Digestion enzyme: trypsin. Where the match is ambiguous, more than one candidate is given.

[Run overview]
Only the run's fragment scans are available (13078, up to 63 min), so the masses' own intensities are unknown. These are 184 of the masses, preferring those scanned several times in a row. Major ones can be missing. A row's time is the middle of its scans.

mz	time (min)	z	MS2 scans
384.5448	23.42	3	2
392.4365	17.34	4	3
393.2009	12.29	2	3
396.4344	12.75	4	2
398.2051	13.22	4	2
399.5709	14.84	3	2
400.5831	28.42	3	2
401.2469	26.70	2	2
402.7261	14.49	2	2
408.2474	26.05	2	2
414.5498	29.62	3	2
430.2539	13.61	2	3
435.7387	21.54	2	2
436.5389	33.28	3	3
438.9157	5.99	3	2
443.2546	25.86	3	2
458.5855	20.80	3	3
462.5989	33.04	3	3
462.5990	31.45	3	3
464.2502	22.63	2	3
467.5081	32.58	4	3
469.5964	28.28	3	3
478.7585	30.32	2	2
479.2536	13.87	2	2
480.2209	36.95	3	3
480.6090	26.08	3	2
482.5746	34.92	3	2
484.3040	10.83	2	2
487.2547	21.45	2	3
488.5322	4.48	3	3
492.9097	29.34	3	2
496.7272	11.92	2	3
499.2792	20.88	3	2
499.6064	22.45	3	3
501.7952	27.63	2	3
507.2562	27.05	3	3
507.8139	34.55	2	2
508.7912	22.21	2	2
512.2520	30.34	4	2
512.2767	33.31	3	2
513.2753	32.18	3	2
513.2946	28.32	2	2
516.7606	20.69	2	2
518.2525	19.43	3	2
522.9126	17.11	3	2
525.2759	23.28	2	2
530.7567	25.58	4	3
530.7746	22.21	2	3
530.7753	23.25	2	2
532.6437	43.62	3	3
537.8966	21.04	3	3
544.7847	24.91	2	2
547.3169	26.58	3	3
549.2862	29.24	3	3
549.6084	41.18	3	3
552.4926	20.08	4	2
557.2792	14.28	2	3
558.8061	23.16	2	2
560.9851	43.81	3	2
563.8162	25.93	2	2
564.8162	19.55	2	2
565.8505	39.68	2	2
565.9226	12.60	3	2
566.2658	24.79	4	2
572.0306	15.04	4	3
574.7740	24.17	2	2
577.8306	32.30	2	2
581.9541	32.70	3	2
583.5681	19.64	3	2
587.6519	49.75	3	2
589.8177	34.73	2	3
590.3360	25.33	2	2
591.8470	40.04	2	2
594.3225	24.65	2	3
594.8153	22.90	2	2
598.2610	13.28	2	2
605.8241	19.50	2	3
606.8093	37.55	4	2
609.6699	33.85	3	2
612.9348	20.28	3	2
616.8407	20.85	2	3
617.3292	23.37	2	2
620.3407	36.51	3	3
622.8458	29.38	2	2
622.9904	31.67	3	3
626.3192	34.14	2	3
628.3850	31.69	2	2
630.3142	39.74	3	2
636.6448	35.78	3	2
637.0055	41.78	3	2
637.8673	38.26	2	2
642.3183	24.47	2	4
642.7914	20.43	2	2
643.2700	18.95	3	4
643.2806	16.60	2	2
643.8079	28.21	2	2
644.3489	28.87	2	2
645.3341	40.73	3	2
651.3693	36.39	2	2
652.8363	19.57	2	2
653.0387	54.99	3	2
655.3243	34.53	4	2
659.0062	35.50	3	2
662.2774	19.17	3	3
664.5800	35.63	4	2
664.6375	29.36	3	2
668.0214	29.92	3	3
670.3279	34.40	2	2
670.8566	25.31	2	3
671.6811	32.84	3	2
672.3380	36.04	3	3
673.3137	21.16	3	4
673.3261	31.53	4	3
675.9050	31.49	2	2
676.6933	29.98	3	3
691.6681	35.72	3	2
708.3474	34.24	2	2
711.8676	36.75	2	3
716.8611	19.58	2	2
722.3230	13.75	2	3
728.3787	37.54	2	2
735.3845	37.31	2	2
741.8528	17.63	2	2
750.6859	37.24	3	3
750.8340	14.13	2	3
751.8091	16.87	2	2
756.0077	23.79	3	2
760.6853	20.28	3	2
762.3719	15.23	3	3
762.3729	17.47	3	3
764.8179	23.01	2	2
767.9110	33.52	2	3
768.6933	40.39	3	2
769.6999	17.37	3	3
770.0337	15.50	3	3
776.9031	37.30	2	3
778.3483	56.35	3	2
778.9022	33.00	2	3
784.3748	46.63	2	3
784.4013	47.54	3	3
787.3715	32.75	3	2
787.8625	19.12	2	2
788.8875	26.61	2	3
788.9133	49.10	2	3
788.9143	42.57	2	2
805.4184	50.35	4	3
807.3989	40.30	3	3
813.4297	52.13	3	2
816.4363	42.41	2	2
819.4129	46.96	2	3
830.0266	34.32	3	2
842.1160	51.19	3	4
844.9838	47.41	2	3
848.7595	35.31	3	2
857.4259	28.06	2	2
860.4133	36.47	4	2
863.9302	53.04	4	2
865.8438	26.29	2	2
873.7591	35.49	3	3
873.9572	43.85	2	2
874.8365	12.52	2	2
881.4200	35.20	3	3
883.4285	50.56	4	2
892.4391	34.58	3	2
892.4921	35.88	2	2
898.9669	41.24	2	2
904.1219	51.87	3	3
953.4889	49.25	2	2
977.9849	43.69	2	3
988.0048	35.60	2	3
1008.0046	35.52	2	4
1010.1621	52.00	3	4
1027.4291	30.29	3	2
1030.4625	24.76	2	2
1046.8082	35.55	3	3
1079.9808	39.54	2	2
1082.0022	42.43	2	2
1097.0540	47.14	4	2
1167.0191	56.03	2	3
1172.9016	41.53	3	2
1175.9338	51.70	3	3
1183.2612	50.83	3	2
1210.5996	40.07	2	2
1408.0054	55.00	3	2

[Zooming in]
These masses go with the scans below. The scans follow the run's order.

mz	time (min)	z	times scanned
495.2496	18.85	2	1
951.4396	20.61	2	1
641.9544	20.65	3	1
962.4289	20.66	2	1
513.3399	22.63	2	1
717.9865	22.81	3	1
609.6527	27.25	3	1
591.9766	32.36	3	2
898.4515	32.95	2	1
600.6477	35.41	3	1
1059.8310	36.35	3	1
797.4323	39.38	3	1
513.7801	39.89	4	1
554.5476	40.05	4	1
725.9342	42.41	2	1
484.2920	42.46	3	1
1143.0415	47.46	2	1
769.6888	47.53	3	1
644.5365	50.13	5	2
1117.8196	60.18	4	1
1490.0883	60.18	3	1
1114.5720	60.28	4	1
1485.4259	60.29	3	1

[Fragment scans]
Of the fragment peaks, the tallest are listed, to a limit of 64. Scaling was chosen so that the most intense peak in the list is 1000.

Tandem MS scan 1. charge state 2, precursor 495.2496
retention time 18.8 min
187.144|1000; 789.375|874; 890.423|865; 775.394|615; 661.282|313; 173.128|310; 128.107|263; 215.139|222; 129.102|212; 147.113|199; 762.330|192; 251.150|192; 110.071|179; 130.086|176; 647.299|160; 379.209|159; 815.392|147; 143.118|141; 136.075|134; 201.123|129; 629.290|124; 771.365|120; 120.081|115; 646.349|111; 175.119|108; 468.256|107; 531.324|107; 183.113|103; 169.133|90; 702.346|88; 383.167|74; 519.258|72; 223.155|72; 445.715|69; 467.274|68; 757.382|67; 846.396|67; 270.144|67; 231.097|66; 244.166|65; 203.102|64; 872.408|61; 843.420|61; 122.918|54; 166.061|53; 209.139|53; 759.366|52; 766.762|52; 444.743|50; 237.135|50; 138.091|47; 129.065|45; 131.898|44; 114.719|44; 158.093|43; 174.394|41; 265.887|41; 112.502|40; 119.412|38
Peptide call: VTSLSEGFK plus a sodium ion in place of a proton (+21.982 Da), site not determined [90%]
Marked peaks: 120.08 -> imm. F, 129.10 -> y1-H2O, 130.09 -> y1-NH3, 147.11 -> y1, 173.13 -> a2, 183.11 -> b2-H2O, 201.12 -> b2, 270.14 -> b3-H2O, 445.72 -> y8 2+, 702.35 -> y6, 771.37 -> y7-H2O, 789.38 -> y7, 872.41 -> y8-H2O, 890.42 -> y8

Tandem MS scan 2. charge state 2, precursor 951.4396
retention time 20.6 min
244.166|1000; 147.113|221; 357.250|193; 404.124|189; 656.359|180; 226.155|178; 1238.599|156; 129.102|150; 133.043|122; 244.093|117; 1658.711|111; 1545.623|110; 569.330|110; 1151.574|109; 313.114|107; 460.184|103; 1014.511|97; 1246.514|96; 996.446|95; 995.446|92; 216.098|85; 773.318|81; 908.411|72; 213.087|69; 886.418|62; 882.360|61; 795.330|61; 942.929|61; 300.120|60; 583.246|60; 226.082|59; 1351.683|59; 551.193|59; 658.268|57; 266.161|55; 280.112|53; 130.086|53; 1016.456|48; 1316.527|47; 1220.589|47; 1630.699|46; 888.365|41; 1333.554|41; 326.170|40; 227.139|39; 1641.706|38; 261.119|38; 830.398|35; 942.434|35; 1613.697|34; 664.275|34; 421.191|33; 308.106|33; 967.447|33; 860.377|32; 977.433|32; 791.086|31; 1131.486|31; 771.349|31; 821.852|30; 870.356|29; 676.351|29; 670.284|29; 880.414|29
Peptide call: NEC(+57.02)FLSHKDDSPDLPK [99%]
Marked peaks: 129.10 -> y1-H2O, 130.09 -> y1-NH3, 133.04 -> imm. C(cam), 147.11 -> y1, 213.09 -> int(PD), 216.10 -> a2, 226.08 -> b2-H2O, 226.16 -> y2-H2O, 227.14 -> y2-NH3, 244.09 -> b2, 244.17 -> y2, 266.16 -> int(HK), 280.11 -> int(C(+57.02)F-CO), 300.12 -> int(DSP), 308.11 -> int(C(+57.02)F), 326.17 -> int(PDL), 357.25 -> y3, 404.12 -> b3, 421.19 -> int(C(+57.02)FL), 551.19 -> b4, 569.33 -> y5, 656.36 -> y6, 658.27 -> b11-H2O 2+, 664.28 -> b5, 676.35 -> y12 2+, 773.32 -> b13 2+, 860.38 -> a7, 870.36 -> b7-H2O, 886.42 -> y8, 888.37 -> b7, 942.43 -> precursor-H2O 2+, 942.93 -> precursor-NH3 2+, 1014.51 -> y9, 1016.46 -> b8, 1131.49 -> b9, 1151.57 -> y10, 1220.59 -> y11-H2O, 1238.60 -> y11, 1246.51 -> b10, 1316.53 -> b11-NH3, 1333.55 -> b11, 1351.68 -> y12, 1545.62 -> b13, 1658.71 -> b14

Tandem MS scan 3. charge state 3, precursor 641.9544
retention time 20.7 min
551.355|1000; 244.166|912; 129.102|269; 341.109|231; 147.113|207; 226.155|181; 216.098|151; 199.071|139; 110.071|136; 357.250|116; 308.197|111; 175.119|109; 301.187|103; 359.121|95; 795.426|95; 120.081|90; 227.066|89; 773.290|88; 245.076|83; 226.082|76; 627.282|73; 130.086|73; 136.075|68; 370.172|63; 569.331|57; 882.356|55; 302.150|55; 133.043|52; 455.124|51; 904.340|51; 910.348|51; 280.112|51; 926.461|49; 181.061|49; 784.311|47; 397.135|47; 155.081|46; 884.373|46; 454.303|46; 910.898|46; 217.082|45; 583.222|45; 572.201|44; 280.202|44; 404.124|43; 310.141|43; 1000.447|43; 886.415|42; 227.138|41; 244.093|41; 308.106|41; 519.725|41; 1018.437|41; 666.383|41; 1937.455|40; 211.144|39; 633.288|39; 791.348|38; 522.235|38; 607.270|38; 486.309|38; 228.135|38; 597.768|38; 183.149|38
Peptide call: unassigned

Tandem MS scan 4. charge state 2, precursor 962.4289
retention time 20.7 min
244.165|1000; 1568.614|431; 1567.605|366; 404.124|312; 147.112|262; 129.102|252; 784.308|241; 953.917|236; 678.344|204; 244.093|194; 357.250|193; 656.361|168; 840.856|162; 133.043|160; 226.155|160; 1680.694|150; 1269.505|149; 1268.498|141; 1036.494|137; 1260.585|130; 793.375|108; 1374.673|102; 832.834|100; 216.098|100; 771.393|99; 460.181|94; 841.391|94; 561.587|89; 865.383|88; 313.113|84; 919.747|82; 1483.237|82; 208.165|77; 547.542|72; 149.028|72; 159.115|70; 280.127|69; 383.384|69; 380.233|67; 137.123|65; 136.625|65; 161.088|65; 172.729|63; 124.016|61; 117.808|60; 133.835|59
Against scan 2, the neutral mass is about 21.98 Da heavier. The peaks in common include scan 2's b2, b3, y1, y2, y3 and y6. Moved by the same mass, divided by the ion's charge: scan 2's b10 to 1268.50, b13 to 1567.61, b13 2+ to 784.31, b14 to 1680.69, y9 to 1036.49.
Peptide call: NEC(+57.02)FLSHKDDSPDLPK and a sodium ion in place of a proton (+21.982 Da), position not fixed by the fragments [90%]
Marked peaks: 129.10 -> y1-H2O, 133.04 -> imm. C(cam), 147.11 -> y1, 216.10 -> a2, 226.16 -> y2-H2O, 244.09 -> b2, 244.17 -> y2, 357.25 -> y3, 404.12 -> b3, 656.36 -> y6, 784.31 -> b13 2+, 793.38 -> y7, 840.86 -> b14 2+, 953.92 -> precursor-NH3 2+, 1036.49 -> y9, 1260.59 -> y11, 1268.50 -> b10, 1269.51 -> b10 isotope, 1567.61 -> b13, 1568.61 -> b13 isotope, 1680.69 -> b14

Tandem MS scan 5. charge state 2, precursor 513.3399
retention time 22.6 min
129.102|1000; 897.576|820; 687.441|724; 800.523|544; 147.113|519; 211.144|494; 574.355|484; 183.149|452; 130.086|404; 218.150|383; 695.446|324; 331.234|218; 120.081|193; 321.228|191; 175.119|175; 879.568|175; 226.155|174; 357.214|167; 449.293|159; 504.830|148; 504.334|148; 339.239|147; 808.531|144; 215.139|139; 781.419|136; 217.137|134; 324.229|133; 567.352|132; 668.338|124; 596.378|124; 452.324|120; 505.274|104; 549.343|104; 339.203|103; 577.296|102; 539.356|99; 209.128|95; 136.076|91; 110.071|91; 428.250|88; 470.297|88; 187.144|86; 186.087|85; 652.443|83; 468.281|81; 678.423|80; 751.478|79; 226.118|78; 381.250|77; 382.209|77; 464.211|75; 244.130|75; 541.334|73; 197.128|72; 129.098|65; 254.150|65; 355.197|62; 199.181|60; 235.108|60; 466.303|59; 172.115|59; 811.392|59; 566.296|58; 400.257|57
Peptide call: KPLIGSVLAK [99%]
Marked peaks: 129.10 -> y1-H2O, 130.09 -> y1-NH3, 147.11 -> y1, 183.15 -> int(PL-CO), 209.13 -> b2-NH3, 211.14 -> int(PL), 218.15 -> y2, 226.12 -> int(GSV-H2O), 226.16 -> b2, 244.13 -> int(GSV), 321.23 -> b3-H2O, 324.23 -> int(PLI), 331.23 -> y3, 339.24 -> b3, 357.21 -> int(IGSV), 381.25 -> int(PLIG), 449.29 -> y9 2+, 452.32 -> b4, 468.28 -> int(PLIGS), 504.33 -> precursor-H2O 2+, 504.83 -> precursor-NH3 2+, 567.35 -> int(PLIGSV), 574.36 -> y6, 596.38 -> b6, 678.42 -> b7-NH3, 687.44 -> y7, 695.45 -> b7, 800.52 -> y8, 808.53 -> b8, 879.57 -> b9, 897.58 -> y9

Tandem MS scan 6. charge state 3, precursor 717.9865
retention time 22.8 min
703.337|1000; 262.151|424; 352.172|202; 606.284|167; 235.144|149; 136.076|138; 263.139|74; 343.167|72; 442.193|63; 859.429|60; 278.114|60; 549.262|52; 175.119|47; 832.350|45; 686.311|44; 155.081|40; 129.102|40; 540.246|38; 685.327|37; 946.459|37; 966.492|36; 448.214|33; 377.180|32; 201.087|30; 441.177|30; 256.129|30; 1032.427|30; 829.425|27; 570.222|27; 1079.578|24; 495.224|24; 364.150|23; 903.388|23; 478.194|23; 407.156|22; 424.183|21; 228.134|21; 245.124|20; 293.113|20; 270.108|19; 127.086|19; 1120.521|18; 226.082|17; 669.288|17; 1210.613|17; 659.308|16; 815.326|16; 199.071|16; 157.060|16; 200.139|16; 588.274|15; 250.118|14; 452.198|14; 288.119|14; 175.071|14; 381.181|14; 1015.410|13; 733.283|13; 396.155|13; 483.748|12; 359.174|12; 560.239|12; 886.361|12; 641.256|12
Peptide call: YVYNYEAESSSGVPGTADSR [99%]
Marked peaks: 127.09 -> int(PG-CO), 136.08 -> imm. Y, 155.08 -> int(PG), 157.06 -> int(SS-H2O), 175.07 -> int(SS), 175.12 -> y1, 201.09 -> int(EA), 235.14 -> a2, 250.12 -> int(YN-CO), 256.13 -> int(PGT), 262.15 -> y2, 263.14 -> b2, 270.11 -> int(AES-H2O), 278.11 -> int(YN), 288.12 -> int(AES), 293.11 -> int(YE), 343.17 -> y7-H2O 2+, 352.17 -> y7 2+, 364.15 -> int(YEA), 377.18 -> y3, 407.16 -> int(NYE), 441.18 -> int(YNY), 442.19 -> int(PGTAD), 448.21 -> y4, 478.19 -> int(NYEA), 540.25 -> b4, 549.26 -> y5, 570.22 -> int(YNYE), 588.27 -> y6-H2O, 606.28 -> y6, 685.33 -> y7-H2O, 686.31 -> y7-NH3, 703.34 -> y7, 815.33 -> b6-NH3, 832.35 -> b6, 859.43 -> y9, 886.36 -> b7-NH3, 903.39 -> b7, 946.46 -> y10, 1015.41 -> b8-NH3, 1032.43 -> b8, 1120.52 -> y12

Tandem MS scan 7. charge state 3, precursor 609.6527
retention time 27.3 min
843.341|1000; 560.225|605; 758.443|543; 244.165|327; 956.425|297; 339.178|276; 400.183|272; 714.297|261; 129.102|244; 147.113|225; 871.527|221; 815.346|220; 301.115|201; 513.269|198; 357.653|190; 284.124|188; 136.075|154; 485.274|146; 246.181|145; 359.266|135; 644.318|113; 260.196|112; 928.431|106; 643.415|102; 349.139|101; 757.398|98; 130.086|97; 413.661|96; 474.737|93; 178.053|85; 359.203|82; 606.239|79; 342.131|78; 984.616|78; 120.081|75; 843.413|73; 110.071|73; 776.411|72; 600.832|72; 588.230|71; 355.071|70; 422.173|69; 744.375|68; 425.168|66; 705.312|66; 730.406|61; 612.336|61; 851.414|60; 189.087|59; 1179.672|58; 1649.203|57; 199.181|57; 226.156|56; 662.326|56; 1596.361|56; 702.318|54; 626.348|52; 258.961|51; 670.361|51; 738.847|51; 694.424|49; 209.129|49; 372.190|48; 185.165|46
Peptide call: RC(+57.02)ENPGELLN(+0.98)GQVIVK [99%]
Marked peaks: 129.10 -> y1-H2O, 130.09 -> y1-NH3, 147.11 -> y1, 246.18 -> y2, 284.12 -> int(PGE), 301.12 -> int(N(+0.98)GQ), 349.14 -> b6-NH3 2+, 357.65 -> b6 2+, 359.27 -> y3, 400.18 -> int(N(+0.98)GQV), 413.66 -> b7-NH3 2+, 422.17 -> b7 2+, 560.23 -> b4, 643.42 -> y6, 714.30 -> b6, 758.44 -> y7, 815.35 -> a7, 843.34 -> b7, 871.53 -> y8, 928.43 -> a8, 956.43 -> b8, 984.62 -> y9

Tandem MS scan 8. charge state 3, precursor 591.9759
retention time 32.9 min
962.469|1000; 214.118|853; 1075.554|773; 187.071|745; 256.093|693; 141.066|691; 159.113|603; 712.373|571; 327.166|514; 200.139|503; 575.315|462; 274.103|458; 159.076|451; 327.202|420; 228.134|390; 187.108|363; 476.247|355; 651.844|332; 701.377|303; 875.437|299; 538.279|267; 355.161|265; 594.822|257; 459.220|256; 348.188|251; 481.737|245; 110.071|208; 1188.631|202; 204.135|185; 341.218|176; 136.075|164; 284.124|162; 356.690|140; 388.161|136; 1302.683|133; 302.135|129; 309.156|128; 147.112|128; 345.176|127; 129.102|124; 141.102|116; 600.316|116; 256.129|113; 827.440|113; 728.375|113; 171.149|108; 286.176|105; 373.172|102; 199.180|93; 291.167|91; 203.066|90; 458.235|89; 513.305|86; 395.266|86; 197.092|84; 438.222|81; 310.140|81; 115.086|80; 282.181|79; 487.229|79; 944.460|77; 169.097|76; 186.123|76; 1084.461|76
Peptide call: ADSVVNLLSYHVQGSGK [99%]
Marked peaks: 110.07 -> imm. H, 129.10 -> y1-H2O, 136.08 -> imm. Y, 147.11 -> y1, 159.08 -> a2, 186.12 -> y2-H2O, 187.07 -> b2, 187.11 -> y2-NH3, 200.14 -> int(NL-CO), 203.07 -> int(DS), 204.14 -> y2, 214.12 -> int(VN), 228.13 -> int(NL), 256.09 -> b3-H2O, 274.10 -> b3, 284.12 -> int(DSV-H2O), 286.18 -> int(SVV), 291.17 -> y3, 302.14 -> int(DSV), 327.20 -> int(VNL), 341.22 -> int(NLL), 345.18 -> a4, 348.19 -> y4, 355.16 -> b4-H2O, 356.69 -> y7 2+, 373.17 -> b4, 388.16 -> int(SYH), 438.22 -> y8 2+, 458.24 -> y5-H2O, 459.22 -> y5-NH3, 476.25 -> y5, 481.74 -> y9 2+, 487.23 -> int(SYHV), 538.28 -> y10 2+, 575.32 -> y6, 594.82 -> y11 2+, 651.84 -> y12 2+, 701.38 -> y13 2+, 712.37 -> y7, 875.44 -> y8, 944.46 -> y9-H2O, 962.47 -> y9, 1075.55 -> y10, 1188.63 -> y11, 1302.68 -> y12

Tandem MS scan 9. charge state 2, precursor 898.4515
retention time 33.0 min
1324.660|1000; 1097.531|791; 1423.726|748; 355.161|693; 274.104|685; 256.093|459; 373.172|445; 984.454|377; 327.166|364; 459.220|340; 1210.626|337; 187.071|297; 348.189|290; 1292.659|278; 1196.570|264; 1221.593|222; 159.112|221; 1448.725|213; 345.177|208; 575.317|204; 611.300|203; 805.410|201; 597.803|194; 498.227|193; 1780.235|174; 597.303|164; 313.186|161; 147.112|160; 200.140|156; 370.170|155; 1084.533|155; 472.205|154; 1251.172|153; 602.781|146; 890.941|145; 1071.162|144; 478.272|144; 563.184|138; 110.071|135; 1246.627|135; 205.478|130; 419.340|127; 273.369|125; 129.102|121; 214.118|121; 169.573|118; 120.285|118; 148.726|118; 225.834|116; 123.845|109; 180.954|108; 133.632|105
Peptide call: no confident match

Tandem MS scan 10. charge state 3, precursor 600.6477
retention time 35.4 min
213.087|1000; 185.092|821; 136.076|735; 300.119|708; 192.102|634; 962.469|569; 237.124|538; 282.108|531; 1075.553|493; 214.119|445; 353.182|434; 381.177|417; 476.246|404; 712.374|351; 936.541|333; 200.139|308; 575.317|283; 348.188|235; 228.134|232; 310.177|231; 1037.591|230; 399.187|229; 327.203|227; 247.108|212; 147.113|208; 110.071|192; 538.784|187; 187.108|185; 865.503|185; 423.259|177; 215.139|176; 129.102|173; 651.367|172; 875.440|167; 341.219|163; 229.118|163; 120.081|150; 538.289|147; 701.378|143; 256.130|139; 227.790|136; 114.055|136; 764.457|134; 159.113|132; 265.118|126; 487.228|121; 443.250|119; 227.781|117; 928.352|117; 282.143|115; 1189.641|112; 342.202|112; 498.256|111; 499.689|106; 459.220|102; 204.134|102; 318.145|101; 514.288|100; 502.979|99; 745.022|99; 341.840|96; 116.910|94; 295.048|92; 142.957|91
Against scan 8, this peptide measures about 26.02 Da heavier. Recurring here: scan 8's y4, y5, y6, y7, y8, y9, y10 and y13 2+. Moved by the same mass: scan 8's b2 to 213.09, b3 to 300.12, b4 to 399.19.
Peptide call: (+26.02)-ADSVVNLLSYHVQGSGK [90%]
Marked peaks: 110.07 -> imm. H, 129.10 -> y1-H2O, 136.08 -> imm. Y, 147.11 -> y1, 185.09 -> a2, 187.11 -> y2-NH3, 200.14 -> int(NL-CO), 204.13 -> y2, 213.09 -> b2, 214.12 -> int(VN), 228.13 -> int(NL), 282.11 -> b3-H2O, 300.12 -> b3, 327.20 -> int(VNL), 341.22 -> int(NLL), 348.19 -> y4, 381.18 -> b4-H2O, 399.19 -> b4, 459.22 -> y5-NH3, 476.25 -> y5, 487.23 -> int(SYHV), 498.26 -> b5, 575.32 -> y6, 701.38 -> y13 2+, 712.37 -> y7, 875.44 -> y8, 962.47 -> y9, 1075.55 -> y10

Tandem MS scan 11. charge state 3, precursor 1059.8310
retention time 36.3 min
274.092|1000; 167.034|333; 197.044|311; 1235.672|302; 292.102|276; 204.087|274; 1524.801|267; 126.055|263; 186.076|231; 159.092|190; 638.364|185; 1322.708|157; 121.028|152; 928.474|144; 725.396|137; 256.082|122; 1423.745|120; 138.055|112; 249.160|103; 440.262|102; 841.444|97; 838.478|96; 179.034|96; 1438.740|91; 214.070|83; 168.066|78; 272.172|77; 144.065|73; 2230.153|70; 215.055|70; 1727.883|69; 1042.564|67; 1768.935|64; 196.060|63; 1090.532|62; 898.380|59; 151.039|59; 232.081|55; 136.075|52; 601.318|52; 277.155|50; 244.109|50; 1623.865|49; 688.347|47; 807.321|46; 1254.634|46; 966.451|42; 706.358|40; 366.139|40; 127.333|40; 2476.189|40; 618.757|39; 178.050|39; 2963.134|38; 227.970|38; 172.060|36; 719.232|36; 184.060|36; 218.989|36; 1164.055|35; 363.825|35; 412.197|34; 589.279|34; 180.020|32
Peptide call: LYWGSVTTSPSNVLSPTPAPR with O-linked sugar of composition HexNAc1Hex1NeuAc2 (+947.323 Da); the site is not settled [90%]
Marked peaks: 136.08 -> imm. Y, 138.06 -> HexNAc fragment, 144.07 -> HexNAc fragment, 159.09 -> imm. W, 168.07 -> HexNAc-2H2O, 186.08 -> HexNAc-H2O, 204.09 -> HexNAc, 244.11 -> int(WG), 249.16 -> a2, 272.17 -> y2, 274.09 -> NeuAc-H2O, 277.16 -> b2, 292.10 -> NeuAc, 366.14 -> HexHexNAc, 440.26 -> y4, 589.28 -> b5-H2O, 638.36 -> y6, 688.35 -> b6-H2O, 706.36 -> b6, 725.40 -> y7, 838.48 -> y8, 1235.67 -> y12, 1322.71 -> y13, 1423.75 -> y14, 1524.80 -> y15, 1623.87 -> y16, 2230.15 -> Y0

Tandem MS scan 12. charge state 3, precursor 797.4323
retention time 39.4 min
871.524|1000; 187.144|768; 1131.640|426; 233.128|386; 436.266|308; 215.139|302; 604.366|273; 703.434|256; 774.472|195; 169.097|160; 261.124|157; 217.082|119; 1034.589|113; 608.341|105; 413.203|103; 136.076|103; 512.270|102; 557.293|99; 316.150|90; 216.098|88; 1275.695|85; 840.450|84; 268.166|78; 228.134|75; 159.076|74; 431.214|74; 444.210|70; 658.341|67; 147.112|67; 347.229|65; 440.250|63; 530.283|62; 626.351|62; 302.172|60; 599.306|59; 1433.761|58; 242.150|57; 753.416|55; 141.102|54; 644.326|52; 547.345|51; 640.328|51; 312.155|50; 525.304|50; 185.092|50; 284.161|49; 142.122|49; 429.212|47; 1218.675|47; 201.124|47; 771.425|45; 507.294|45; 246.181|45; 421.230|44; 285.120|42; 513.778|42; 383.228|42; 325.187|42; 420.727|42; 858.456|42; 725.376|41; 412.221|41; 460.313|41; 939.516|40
Peptide call: TISEVQLSVSAGSPYPAVGSLTVK [99%]
Marked peaks: 136.08 -> imm. Y, 141.10 -> int(PA-CO), 147.11 -> y1, 159.08 -> int(SA), 169.10 -> int(PA), 185.09 -> int(SP), 187.14 -> a2, 201.12 -> int(IS), 215.14 -> b2, 216.10 -> int(SAG), 217.08 -> int(SE), 228.13 -> int(VQ), 233.13 -> int(PY-CO), 242.15 -> int(QL), 246.18 -> y2, 261.12 -> int(PY), 268.17 -> int(PAV), 284.16 -> b3-H2O, 302.17 -> b3, 316.15 -> int(SEV), 325.19 -> int(PAVG), 347.23 -> y3, 412.22 -> int(PAVGS), 413.20 -> b4-H2O, 429.21 -> int(PYPA), 431.21 -> b4, 436.27 -> y9 2+, 444.21 -> int(SEVQ), 460.31 -> y4, 512.27 -> b5-H2O, 525.30 -> int(PAVGSL), 530.28 -> b5, 547.35 -> y5, 604.37 -> y6, 640.33 -> b6-H2O, 658.34 -> b6, 703.43 -> y7, 753.42 -> b7-H2O, 771.43 -> b7, 774.47 -> y8, 840.45 -> b8-H2O, 858.46 -> b8, 871.52 -> y9, 939.52 -> b9-H2O, 1034.59 -> y10, 1131.64 -> y11, 1218.68 -> y12, 1275.70 -> y13, 1433.76 -> y15

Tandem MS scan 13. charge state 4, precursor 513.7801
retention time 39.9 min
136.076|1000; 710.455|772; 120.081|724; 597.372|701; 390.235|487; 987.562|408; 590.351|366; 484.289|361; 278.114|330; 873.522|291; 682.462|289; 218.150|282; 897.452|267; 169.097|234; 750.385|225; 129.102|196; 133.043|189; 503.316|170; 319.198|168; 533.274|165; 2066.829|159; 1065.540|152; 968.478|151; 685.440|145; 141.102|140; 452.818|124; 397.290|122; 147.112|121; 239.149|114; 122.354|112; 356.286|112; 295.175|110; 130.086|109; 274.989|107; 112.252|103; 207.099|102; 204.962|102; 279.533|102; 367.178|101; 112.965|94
Peptide call: VRVELLYNPAFC(+57.02)SLATAK [99%]
Marked peaks: 120.08 -> b2-NH3 2+, 129.10 -> y1-H2O, 130.09 -> y1-NH3, 133.04 -> imm. C(cam), 136.08 -> imm. Y, 141.10 -> int(PA-CO), 147.11 -> y1, 169.10 -> int(PA), 218.15 -> y2, 239.15 -> b2-NH3, 278.11 -> int(YN), 319.20 -> y3, 367.18 -> y7-NH3 2+, 390.24 -> y4, 484.29 -> b4, 503.32 -> y5, 533.27 -> y10 2+, 590.35 -> y6, 597.37 -> b5, 682.46 -> a6, 710.46 -> b6, 750.39 -> y7, 873.52 -> b7, 897.45 -> y8, 968.48 -> y9, 987.56 -> b8, 1065.54 -> y10

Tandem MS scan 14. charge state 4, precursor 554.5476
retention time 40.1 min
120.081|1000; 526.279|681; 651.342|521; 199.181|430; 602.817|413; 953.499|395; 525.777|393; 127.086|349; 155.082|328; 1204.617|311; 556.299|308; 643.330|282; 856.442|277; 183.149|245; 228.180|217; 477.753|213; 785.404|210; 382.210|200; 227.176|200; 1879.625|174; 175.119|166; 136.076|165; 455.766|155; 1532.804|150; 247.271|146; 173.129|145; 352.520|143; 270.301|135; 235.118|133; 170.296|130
Peptide call: LLN(+0.98)GTPLFGPPGPPAAASPFHR [90%]
Marked peaks: 120.08 -> imm. F, 127.09 -> int(GP-CO), 155.08 -> int(GP), 175.12 -> y1, 199.18 -> a2, 227.18 -> b2, 525.78 -> y10 2+, 526.28 -> y21 4+, 556.30 -> y4, 602.82 -> y12 2+, 643.33 -> y5, 651.34 -> y13 2+, 785.40 -> y7, 856.44 -> y8, 953.50 -> y9, 1204.62 -> y12

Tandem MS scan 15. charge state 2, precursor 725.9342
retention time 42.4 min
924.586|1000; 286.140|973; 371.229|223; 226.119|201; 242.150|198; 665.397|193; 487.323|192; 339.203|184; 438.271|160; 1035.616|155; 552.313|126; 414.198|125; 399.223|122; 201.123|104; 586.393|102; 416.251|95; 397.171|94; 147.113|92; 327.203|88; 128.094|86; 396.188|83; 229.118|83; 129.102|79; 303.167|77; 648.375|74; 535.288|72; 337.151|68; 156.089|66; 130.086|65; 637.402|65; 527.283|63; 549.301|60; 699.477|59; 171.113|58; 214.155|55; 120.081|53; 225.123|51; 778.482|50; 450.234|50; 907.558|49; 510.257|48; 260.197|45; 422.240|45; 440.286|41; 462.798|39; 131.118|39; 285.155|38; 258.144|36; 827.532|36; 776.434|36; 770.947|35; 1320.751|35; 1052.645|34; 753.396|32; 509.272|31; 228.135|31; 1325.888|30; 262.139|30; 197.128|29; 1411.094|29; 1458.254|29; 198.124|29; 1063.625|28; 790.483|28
Peptide call: IGDLQPQIVNLLK [99%]
Marked peaks: 129.10 -> y1-H2O, 130.09 -> y1-NH3, 147.11 -> y1, 171.11 -> b2, 198.12 -> int(QP-CO), 201.12 -> int(DL-CO), 214.16 -> int(LQ-CO), 226.12 -> int(QP), 228.14 -> int(NL), 229.12 -> int(DL), 242.15 -> int(LQ), 258.14 -> a3, 260.20 -> y2, 286.14 -> b3, 327.20 -> int(IVN), 339.20 -> int(LQP), 371.23 -> a4, 399.22 -> b4, 414.20 -> int(GDLQ), 438.27 -> int(PQIV), 440.29 -> int(IVNL), 462.80 -> y8 2+, 487.32 -> y4, 509.27 -> b5-H2O, 510.26 -> b5-NH3, 527.28 -> b5, 552.31 -> int(PQIVN), 586.39 -> y5, 665.40 -> int(PQIVNL), 699.48 -> y6, 827.53 -> y7, 907.56 -> y8-NH3, 924.59 -> y8, 1035.62 -> y9-NH3, 1052.65 -> y9, 1320.75 -> y12-NH3

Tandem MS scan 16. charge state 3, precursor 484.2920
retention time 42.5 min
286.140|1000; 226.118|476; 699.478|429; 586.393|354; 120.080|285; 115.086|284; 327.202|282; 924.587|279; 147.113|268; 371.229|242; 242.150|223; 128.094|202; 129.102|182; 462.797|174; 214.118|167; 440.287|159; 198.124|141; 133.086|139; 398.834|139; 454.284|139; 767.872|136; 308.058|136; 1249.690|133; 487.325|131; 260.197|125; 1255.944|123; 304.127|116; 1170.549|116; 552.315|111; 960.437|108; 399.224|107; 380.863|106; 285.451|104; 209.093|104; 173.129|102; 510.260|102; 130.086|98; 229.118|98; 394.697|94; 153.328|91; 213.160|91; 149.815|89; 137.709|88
The same neutral mass as scan 15, at another charge and at about the same time. Shared peaks include that scan's b4, y1, y2, y4, y5, y6, y8 and y8 2+.
Peptide call: IGDLQPQIVNLLK [99%]
Marked peaks: 129.10 -> y1-H2O, 130.09 -> y1-NH3, 147.11 -> y1, 260.20 -> y2, 286.14 -> b3, 327.20 -> int(IVN), 371.23 -> a4, 399.22 -> b4, 440.29 -> int(IVNL), 454.28 -> y8-NH3 2+, 462.80 -> y8 2+, 487.33 -> y4, 510.26 -> b5-NH3, 552.32 -> int(PQIVN), 586.39 -> y5, 699.48 -> y6, 924.59 -> y8

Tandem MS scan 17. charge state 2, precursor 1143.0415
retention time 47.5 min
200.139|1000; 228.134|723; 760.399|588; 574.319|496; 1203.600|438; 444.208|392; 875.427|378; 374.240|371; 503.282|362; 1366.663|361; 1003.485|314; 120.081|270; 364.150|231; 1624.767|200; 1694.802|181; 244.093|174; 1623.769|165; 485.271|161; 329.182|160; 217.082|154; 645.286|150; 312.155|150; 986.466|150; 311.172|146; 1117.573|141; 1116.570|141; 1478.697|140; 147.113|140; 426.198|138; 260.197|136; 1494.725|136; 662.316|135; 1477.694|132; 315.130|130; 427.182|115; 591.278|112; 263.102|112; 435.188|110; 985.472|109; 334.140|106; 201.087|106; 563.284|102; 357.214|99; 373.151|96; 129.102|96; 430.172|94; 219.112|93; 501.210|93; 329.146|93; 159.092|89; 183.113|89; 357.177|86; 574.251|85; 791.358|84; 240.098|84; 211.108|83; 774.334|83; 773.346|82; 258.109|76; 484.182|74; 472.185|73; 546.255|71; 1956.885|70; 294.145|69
Peptide call: NLTDFAEQYSIQDWAENLK [99%]
Marked peaks: 120.08 -> imm. F, 129.10 -> y1-H2O, 147.11 -> y1, 159.09 -> imm. W, 200.14 -> a2, 201.09 -> int(AE), 211.11 -> b2-NH3, 217.08 -> int(TD), 219.11 -> int(FA), 228.13 -> b2, 240.10 -> int(EQ-H2O), 244.09 -> int(QD), 258.11 -> int(EQ), 260.20 -> y2, 263.10 -> int(DF), 311.17 -> b3-H2O, 312.16 -> b3-NH3, 315.13 -> int(AEN), 329.15 -> int(AEQ), 329.18 -> b3, 334.14 -> int(DFA), 357.18 -> int(IQD), 357.21 -> y3-NH3, 364.15 -> int(TDF), 373.15 -> int(DWA), 374.24 -> y3, 426.20 -> b4-H2O, 427.18 -> b4-NH3, 430.17 -> int(QDW), 435.19 -> int(TDFA), 444.21 -> b4, 485.27 -> y4-H2O, 501.21 -> int(QDWA), 503.28 -> y4, 563.28 -> a5, 574.25 -> b5-NH3, 574.32 -> y5, 591.28 -> b5, 645.29 -> b6-NH3, 662.32 -> b6, 760.40 -> y6, 773.35 -> b7-H2O, 774.33 -> b7-NH3, 791.36 -> b7, 875.43 -> y7, 985.47 -> y8-H2O, 986.47 -> y8-NH3, 1003.49 -> y8, 1116.57 -> y9, 1117.57 -> y9 isotope, 1203.60 -> y10, 1366.66 -> y11, 1477.69 -> y12-NH3, 1478.70 -> y12-NH3 isotope, 1494.73 -> y12, 1623.77 -> y13, 1624.77 -> y13 isotope, 1694.80 -> y14, 1956.89 -> y16

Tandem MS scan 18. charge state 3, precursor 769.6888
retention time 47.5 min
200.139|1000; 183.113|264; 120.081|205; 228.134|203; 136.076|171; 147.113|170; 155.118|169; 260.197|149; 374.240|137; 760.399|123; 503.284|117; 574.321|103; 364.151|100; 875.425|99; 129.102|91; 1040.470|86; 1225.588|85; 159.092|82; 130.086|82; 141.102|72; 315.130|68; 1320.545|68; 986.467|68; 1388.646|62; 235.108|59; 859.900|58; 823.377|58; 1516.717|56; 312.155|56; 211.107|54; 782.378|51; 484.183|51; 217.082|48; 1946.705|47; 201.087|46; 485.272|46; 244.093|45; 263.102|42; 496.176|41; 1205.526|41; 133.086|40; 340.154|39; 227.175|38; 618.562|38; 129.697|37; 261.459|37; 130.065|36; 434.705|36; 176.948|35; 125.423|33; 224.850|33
Against scan 17, this peptide measures about 21.98 Da heavier. Recurring here: that scan's b2, y1, y2, y3, y4, y5 and y6. Moved by the same mass: that scan's y10 to 1225.59, y11 to 1388.65, y12 to 1516.72.
Peptide call: NLTDFAEQYSIQDWAENLK with a sodium ion in place of a proton (+21.982 Da); the site is not settled [90%]
Marked peaks: 120.08 -> imm. F, 129.10 -> y1-H2O, 130.09 -> y1-NH3, 136.08 -> imm. Y, 147.11 -> y1, 159.09 -> imm. W, 200.14 -> a2, 201.09 -> int(AE), 211.11 -> b2-NH3, 217.08 -> int(TD), 228.13 -> b2, 235.11 -> int(DF-CO), 244.09 -> int(EN), 260.20 -> y2, 263.10 -> int(DF), 312.16 -> b3-NH3, 315.13 -> int(AEN), 364.15 -> int(TDF), 374.24 -> y3, 485.27 -> y4-H2O, 503.28 -> y4, 574.32 -> y5, 760.40 -> y6, 823.38 -> y13 2+, 1040.47 -> y17 2+, 1225.59 -> y10, 1388.65 -> y11, 1516.72 -> y12

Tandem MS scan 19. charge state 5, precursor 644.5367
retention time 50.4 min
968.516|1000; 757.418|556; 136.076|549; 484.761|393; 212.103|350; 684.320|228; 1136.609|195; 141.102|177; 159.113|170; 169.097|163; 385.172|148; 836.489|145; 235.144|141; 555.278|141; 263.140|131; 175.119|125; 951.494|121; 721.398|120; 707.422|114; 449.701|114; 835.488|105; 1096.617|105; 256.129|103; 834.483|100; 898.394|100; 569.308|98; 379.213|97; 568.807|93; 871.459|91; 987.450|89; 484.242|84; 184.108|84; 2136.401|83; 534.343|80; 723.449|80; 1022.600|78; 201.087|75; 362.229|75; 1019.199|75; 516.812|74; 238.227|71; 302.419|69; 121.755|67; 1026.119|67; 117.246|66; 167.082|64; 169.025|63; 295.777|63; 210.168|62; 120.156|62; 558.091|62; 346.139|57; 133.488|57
Peptide call: APSAEVEMTAYVILAHVTAQPAPNPEDLKR [90%]
Marked peaks: 136.08 -> imm. Y, 141.10 -> a2, 169.10 -> b2, 175.12 -> y1, 184.11 -> int(PN-CO), 201.09 -> int(AE), 212.10 -> int(PN), 235.14 -> int(YV-CO), 256.13 -> b3, 263.14 -> int(YV), 379.21 -> y6 2+, 385.17 -> int(PSAE), 484.24 -> int(PSAEV), 484.76 -> y8 2+, 555.28 -> b6, 568.81 -> y10 2+, 569.31 -> y10 2+ isotope, 684.32 -> b7, 757.42 -> y6, 871.46 -> y7, 898.39 -> b9-H2O, 951.49 -> y8-NH3, 968.52 -> y8, 987.45 -> b10, 1136.61 -> y10

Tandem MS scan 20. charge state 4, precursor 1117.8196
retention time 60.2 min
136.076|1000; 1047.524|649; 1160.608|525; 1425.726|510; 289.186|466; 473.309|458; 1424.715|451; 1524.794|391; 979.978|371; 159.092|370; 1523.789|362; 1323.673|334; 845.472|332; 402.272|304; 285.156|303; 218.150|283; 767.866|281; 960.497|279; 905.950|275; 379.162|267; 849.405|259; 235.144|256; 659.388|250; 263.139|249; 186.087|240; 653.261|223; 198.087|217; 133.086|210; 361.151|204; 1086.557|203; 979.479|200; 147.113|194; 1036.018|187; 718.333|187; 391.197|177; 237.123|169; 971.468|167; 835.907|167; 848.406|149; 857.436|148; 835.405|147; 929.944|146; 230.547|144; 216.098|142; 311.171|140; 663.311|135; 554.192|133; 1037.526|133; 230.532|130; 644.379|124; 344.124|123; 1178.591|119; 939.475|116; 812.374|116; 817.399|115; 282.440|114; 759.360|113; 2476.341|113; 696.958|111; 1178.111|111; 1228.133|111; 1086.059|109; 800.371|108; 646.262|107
Peptide call: VYQM(+15.99)DVQQELQRYLFLVGQVYNTLVTYISDWWALAAK [99%]
Marked peaks: 136.08 -> imm. Y, 147.11 -> y1, 159.09 -> imm. W, 186.09 -> int(GQ), 198.09 -> int(NT-H2O), 216.10 -> int(NT), 218.15 -> y2, 235.14 -> a2, 263.14 -> b2, 285.16 -> int(VGQ), 289.19 -> y3, 361.15 -> int(YNT-H2O), 379.16 -> int(YNT), 391.20 -> b3, 402.27 -> y4, 473.31 -> y5, 554.19 -> int(YQM(+15.99)D), 653.26 -> b5, 659.39 -> y6, 759.36 -> b12-NH3 2+, 767.87 -> b12 2+, 845.47 -> y7, 849.41 -> b13 2+, 905.95 -> b14 2+, 960.50 -> y8, 979.48 -> b15 2+, 979.98 -> b15 2+ isotope, 1036.02 -> b16 2+, 1047.52 -> y9, 1160.61 -> y10, 1178.11 -> b19 2+, 1323.67 -> y11, 1424.72 -> y12, 1425.73 -> y12 isotope, 1523.79 -> y13, 1524.79 -> y13 isotope

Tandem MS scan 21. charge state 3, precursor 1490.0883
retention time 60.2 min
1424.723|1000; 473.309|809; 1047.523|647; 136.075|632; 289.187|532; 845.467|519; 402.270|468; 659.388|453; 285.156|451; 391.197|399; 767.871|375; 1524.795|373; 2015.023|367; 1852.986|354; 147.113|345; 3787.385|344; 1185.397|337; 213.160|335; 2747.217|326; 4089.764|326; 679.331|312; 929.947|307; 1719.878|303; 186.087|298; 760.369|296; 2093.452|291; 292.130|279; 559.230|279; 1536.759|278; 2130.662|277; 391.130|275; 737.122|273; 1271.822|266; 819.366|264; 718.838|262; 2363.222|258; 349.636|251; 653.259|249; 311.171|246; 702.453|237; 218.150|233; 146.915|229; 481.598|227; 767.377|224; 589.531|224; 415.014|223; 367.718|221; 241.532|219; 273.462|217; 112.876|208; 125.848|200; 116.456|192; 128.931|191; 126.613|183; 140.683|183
The same neutral mass as scan 20, in a different charge state and at about the same time. Recurring here: that scan's y2, y3, y4, y5, y6, y7, y9 and y12.
Peptide call: VYQM(+15.99)DVQQELQRYLFLVGQVYNTLVTYISDWWALAAK [90%]
Marked peaks: 136.08 -> imm. Y, 147.11 -> y1, 186.09 -> int(GQ), 213.16 -> int(LV), 218.15 -> y2, 285.16 -> int(VGQ), 289.19 -> y3, 292.13 -> int(YQ), 391.13 -> int(QM(+15.99)D), 391.20 -> b3, 402.27 -> y4, 473.31 -> y5, 559.23 -> int(DWWA), 653.26 -> b5, 659.39 -> y6, 767.87 -> b12 2+, 845.47 -> y7, 1047.52 -> y9, 1424.72 -> y12, 2015.02 -> y17

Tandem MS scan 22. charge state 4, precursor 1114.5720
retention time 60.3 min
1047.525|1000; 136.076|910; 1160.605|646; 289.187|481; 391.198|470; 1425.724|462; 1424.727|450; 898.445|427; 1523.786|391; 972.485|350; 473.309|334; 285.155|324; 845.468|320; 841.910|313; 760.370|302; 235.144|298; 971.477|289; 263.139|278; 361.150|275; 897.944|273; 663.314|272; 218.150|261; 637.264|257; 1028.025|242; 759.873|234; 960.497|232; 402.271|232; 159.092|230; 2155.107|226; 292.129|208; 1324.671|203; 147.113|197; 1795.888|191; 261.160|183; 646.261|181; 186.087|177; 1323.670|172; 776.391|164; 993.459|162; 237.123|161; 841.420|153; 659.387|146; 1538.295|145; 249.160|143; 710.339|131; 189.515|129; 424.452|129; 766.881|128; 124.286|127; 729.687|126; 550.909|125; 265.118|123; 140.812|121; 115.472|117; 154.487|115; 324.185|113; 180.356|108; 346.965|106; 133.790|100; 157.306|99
Peptide call: VYQMDVQQELQRYLFLVGQVYN(+0.98)TLVTYISDWWALAAK with an M+2 precursor [55%] or VYQMDVQQELQRYLFLVGQVYNTLVTYISDWWALAAK with an M+3 precursor [20%] or VYQMDVQQELQRYLFLVGQ(+0.98)VYNTLVTYISDWWALAAK with an M+2 precursor [15%]
A deamidated peptide is hard to tell from a heavier isotope of the unmodified one.
Marked peaks (best match): 136.08 -> imm. Y, 147.11 -> y1, 159.09 -> imm. W, 186.09 -> int(GQ), 218.15 -> y2, 235.14 -> a2, 237.12 -> int(TY-CO), 261.16 -> int(LF), 263.14 -> b2, 265.12 -> int(TY), 285.16 -> int(VGQ), 289.19 -> y3, 292.13 -> int(YQ), 391.20 -> b3, 402.27 -> y4, 473.31 -> y5, 637.26 -> b5, 659.39 -> y6, 759.87 -> b12 2+, 760.37 -> b12 2+ isotope, 845.47 -> y7, 897.94 -> b14 2+, 898.45 -> b14 2+ isotope, 960.50 -> y8, 971.48 -> b15 2+, 1028.03 -> b16 2+, 1047.53 -> y9, 1160.61 -> y10, 1323.67 -> y11, 1324.67 -> y11 isotope, 1424.73 -> y12, 1425.72 -> y12 isotope, 1523.79 -> y13, 1795.89 -> b30-H2O 2+

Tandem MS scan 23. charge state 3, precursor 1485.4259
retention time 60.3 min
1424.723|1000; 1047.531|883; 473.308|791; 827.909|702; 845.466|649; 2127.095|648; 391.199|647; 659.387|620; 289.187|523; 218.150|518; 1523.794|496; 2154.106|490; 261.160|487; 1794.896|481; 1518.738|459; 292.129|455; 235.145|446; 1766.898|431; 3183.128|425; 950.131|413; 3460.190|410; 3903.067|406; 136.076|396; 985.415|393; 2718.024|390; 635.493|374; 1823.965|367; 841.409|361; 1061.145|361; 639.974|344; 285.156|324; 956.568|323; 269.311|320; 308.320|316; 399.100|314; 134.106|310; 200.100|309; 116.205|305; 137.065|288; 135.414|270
Peptide call: VYQMDVQQELQRYLFLVGQVYN(+0.98)TLVTYISDWWALAAK with an M+1 precursor [55%] or VYQMDVQQELQRYLFLVGQVYNTLVTYISDWWALAAK with an M+2 precursor [20%] or VYQMDVQQELQRYLFLVGQ(+0.98)VYNTLVTYISDWWALAAK with an M+1 precursor [10%]
A deamidated peptide is hard to tell from a heavier isotope of the unmodified one.
Marked peaks (best match): 136.08 -> imm. Y, 218.15 -> y2, 235.15 -> a2, 261.16 -> int(LF), 285.16 -> int(VGQ), 289.19 -> y3, 292.13 -> int(YQ), 391.20 -> b3, 473.31 -> y5, 659.39 -> y6, 841.41 -> b13 2+, 845.47 -> y7, 1047.53 -> y9, 1424.72 -> y12, 1518.74 -> b12, 1523.79 -> y13, 1766.90 -> a14, 1794.90 -> b14, 2154.11 -> b17

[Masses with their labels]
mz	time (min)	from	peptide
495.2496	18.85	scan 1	VTSLSEGFK + a sodium ion in place of a proton (+21.982 Da) (site open)
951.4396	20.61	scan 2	NEC(+57.02)FLSHKDDSPDLPK
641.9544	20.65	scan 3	no label
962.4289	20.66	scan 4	NEC(+57.02)FLSHKDDSPDLPK with a sodium ion in place of a proton (+21.982 Da) (unlocalised)
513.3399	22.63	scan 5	KPLIGSVLAK
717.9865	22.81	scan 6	YVYNYEAESSSGVPGTADSR
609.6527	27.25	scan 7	RC(+57.02)ENPGELLN(+0.98)GQVIVK
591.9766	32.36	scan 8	ADSVVNLLSYHVQGSGK
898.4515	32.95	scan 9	no label
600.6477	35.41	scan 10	(+26.02)-ADSVVNLLSYHVQGSGK
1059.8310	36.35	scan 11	LYWGSVTTSPSNVLSPTPAPR, carrying O-linked sugar of composition HexNAc1Hex1NeuAc2 (+947.323 Da) at an undetermined site
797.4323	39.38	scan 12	TISEVQLSVSAGSPYPAVGSLTVK
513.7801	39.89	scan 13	VRVELLYNPAFC(+57.02)SLATAK
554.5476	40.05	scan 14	LLN(+0.98)GTPLFGPPGPPAAASPFHR
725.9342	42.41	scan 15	IGDLQPQIVNLLK
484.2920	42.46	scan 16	IGDLQPQIVNLLK
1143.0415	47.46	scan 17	NLTDFAEQYSIQDWAENLK
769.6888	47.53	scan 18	NLTDFAEQYSIQDWAENLK with a sodium ion in place of a proton (+21.982 Da); the site is not settled
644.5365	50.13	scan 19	APSAEVEMTAYVILAHVTAQPAPNPEDLKR
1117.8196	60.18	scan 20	VYQM(+15.99)DVQQELQRYLFLVGQVYNTLVTYISDWWALAAK
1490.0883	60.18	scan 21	VYQM(+15.99)DVQQELQRYLFLVGQVYNTLVTYISDWWALAAK
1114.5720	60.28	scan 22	VYQMDVQQELQRYLFLVGQVYN(+0.98)TLVTYISDWWALAAK with an M+2 precursor (uncertain)
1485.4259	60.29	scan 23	VYQMDVQQELQRYLFLVGQVYN(+0.98)TLVTYISDWWALAAK with an M+1 precursor (uncertain)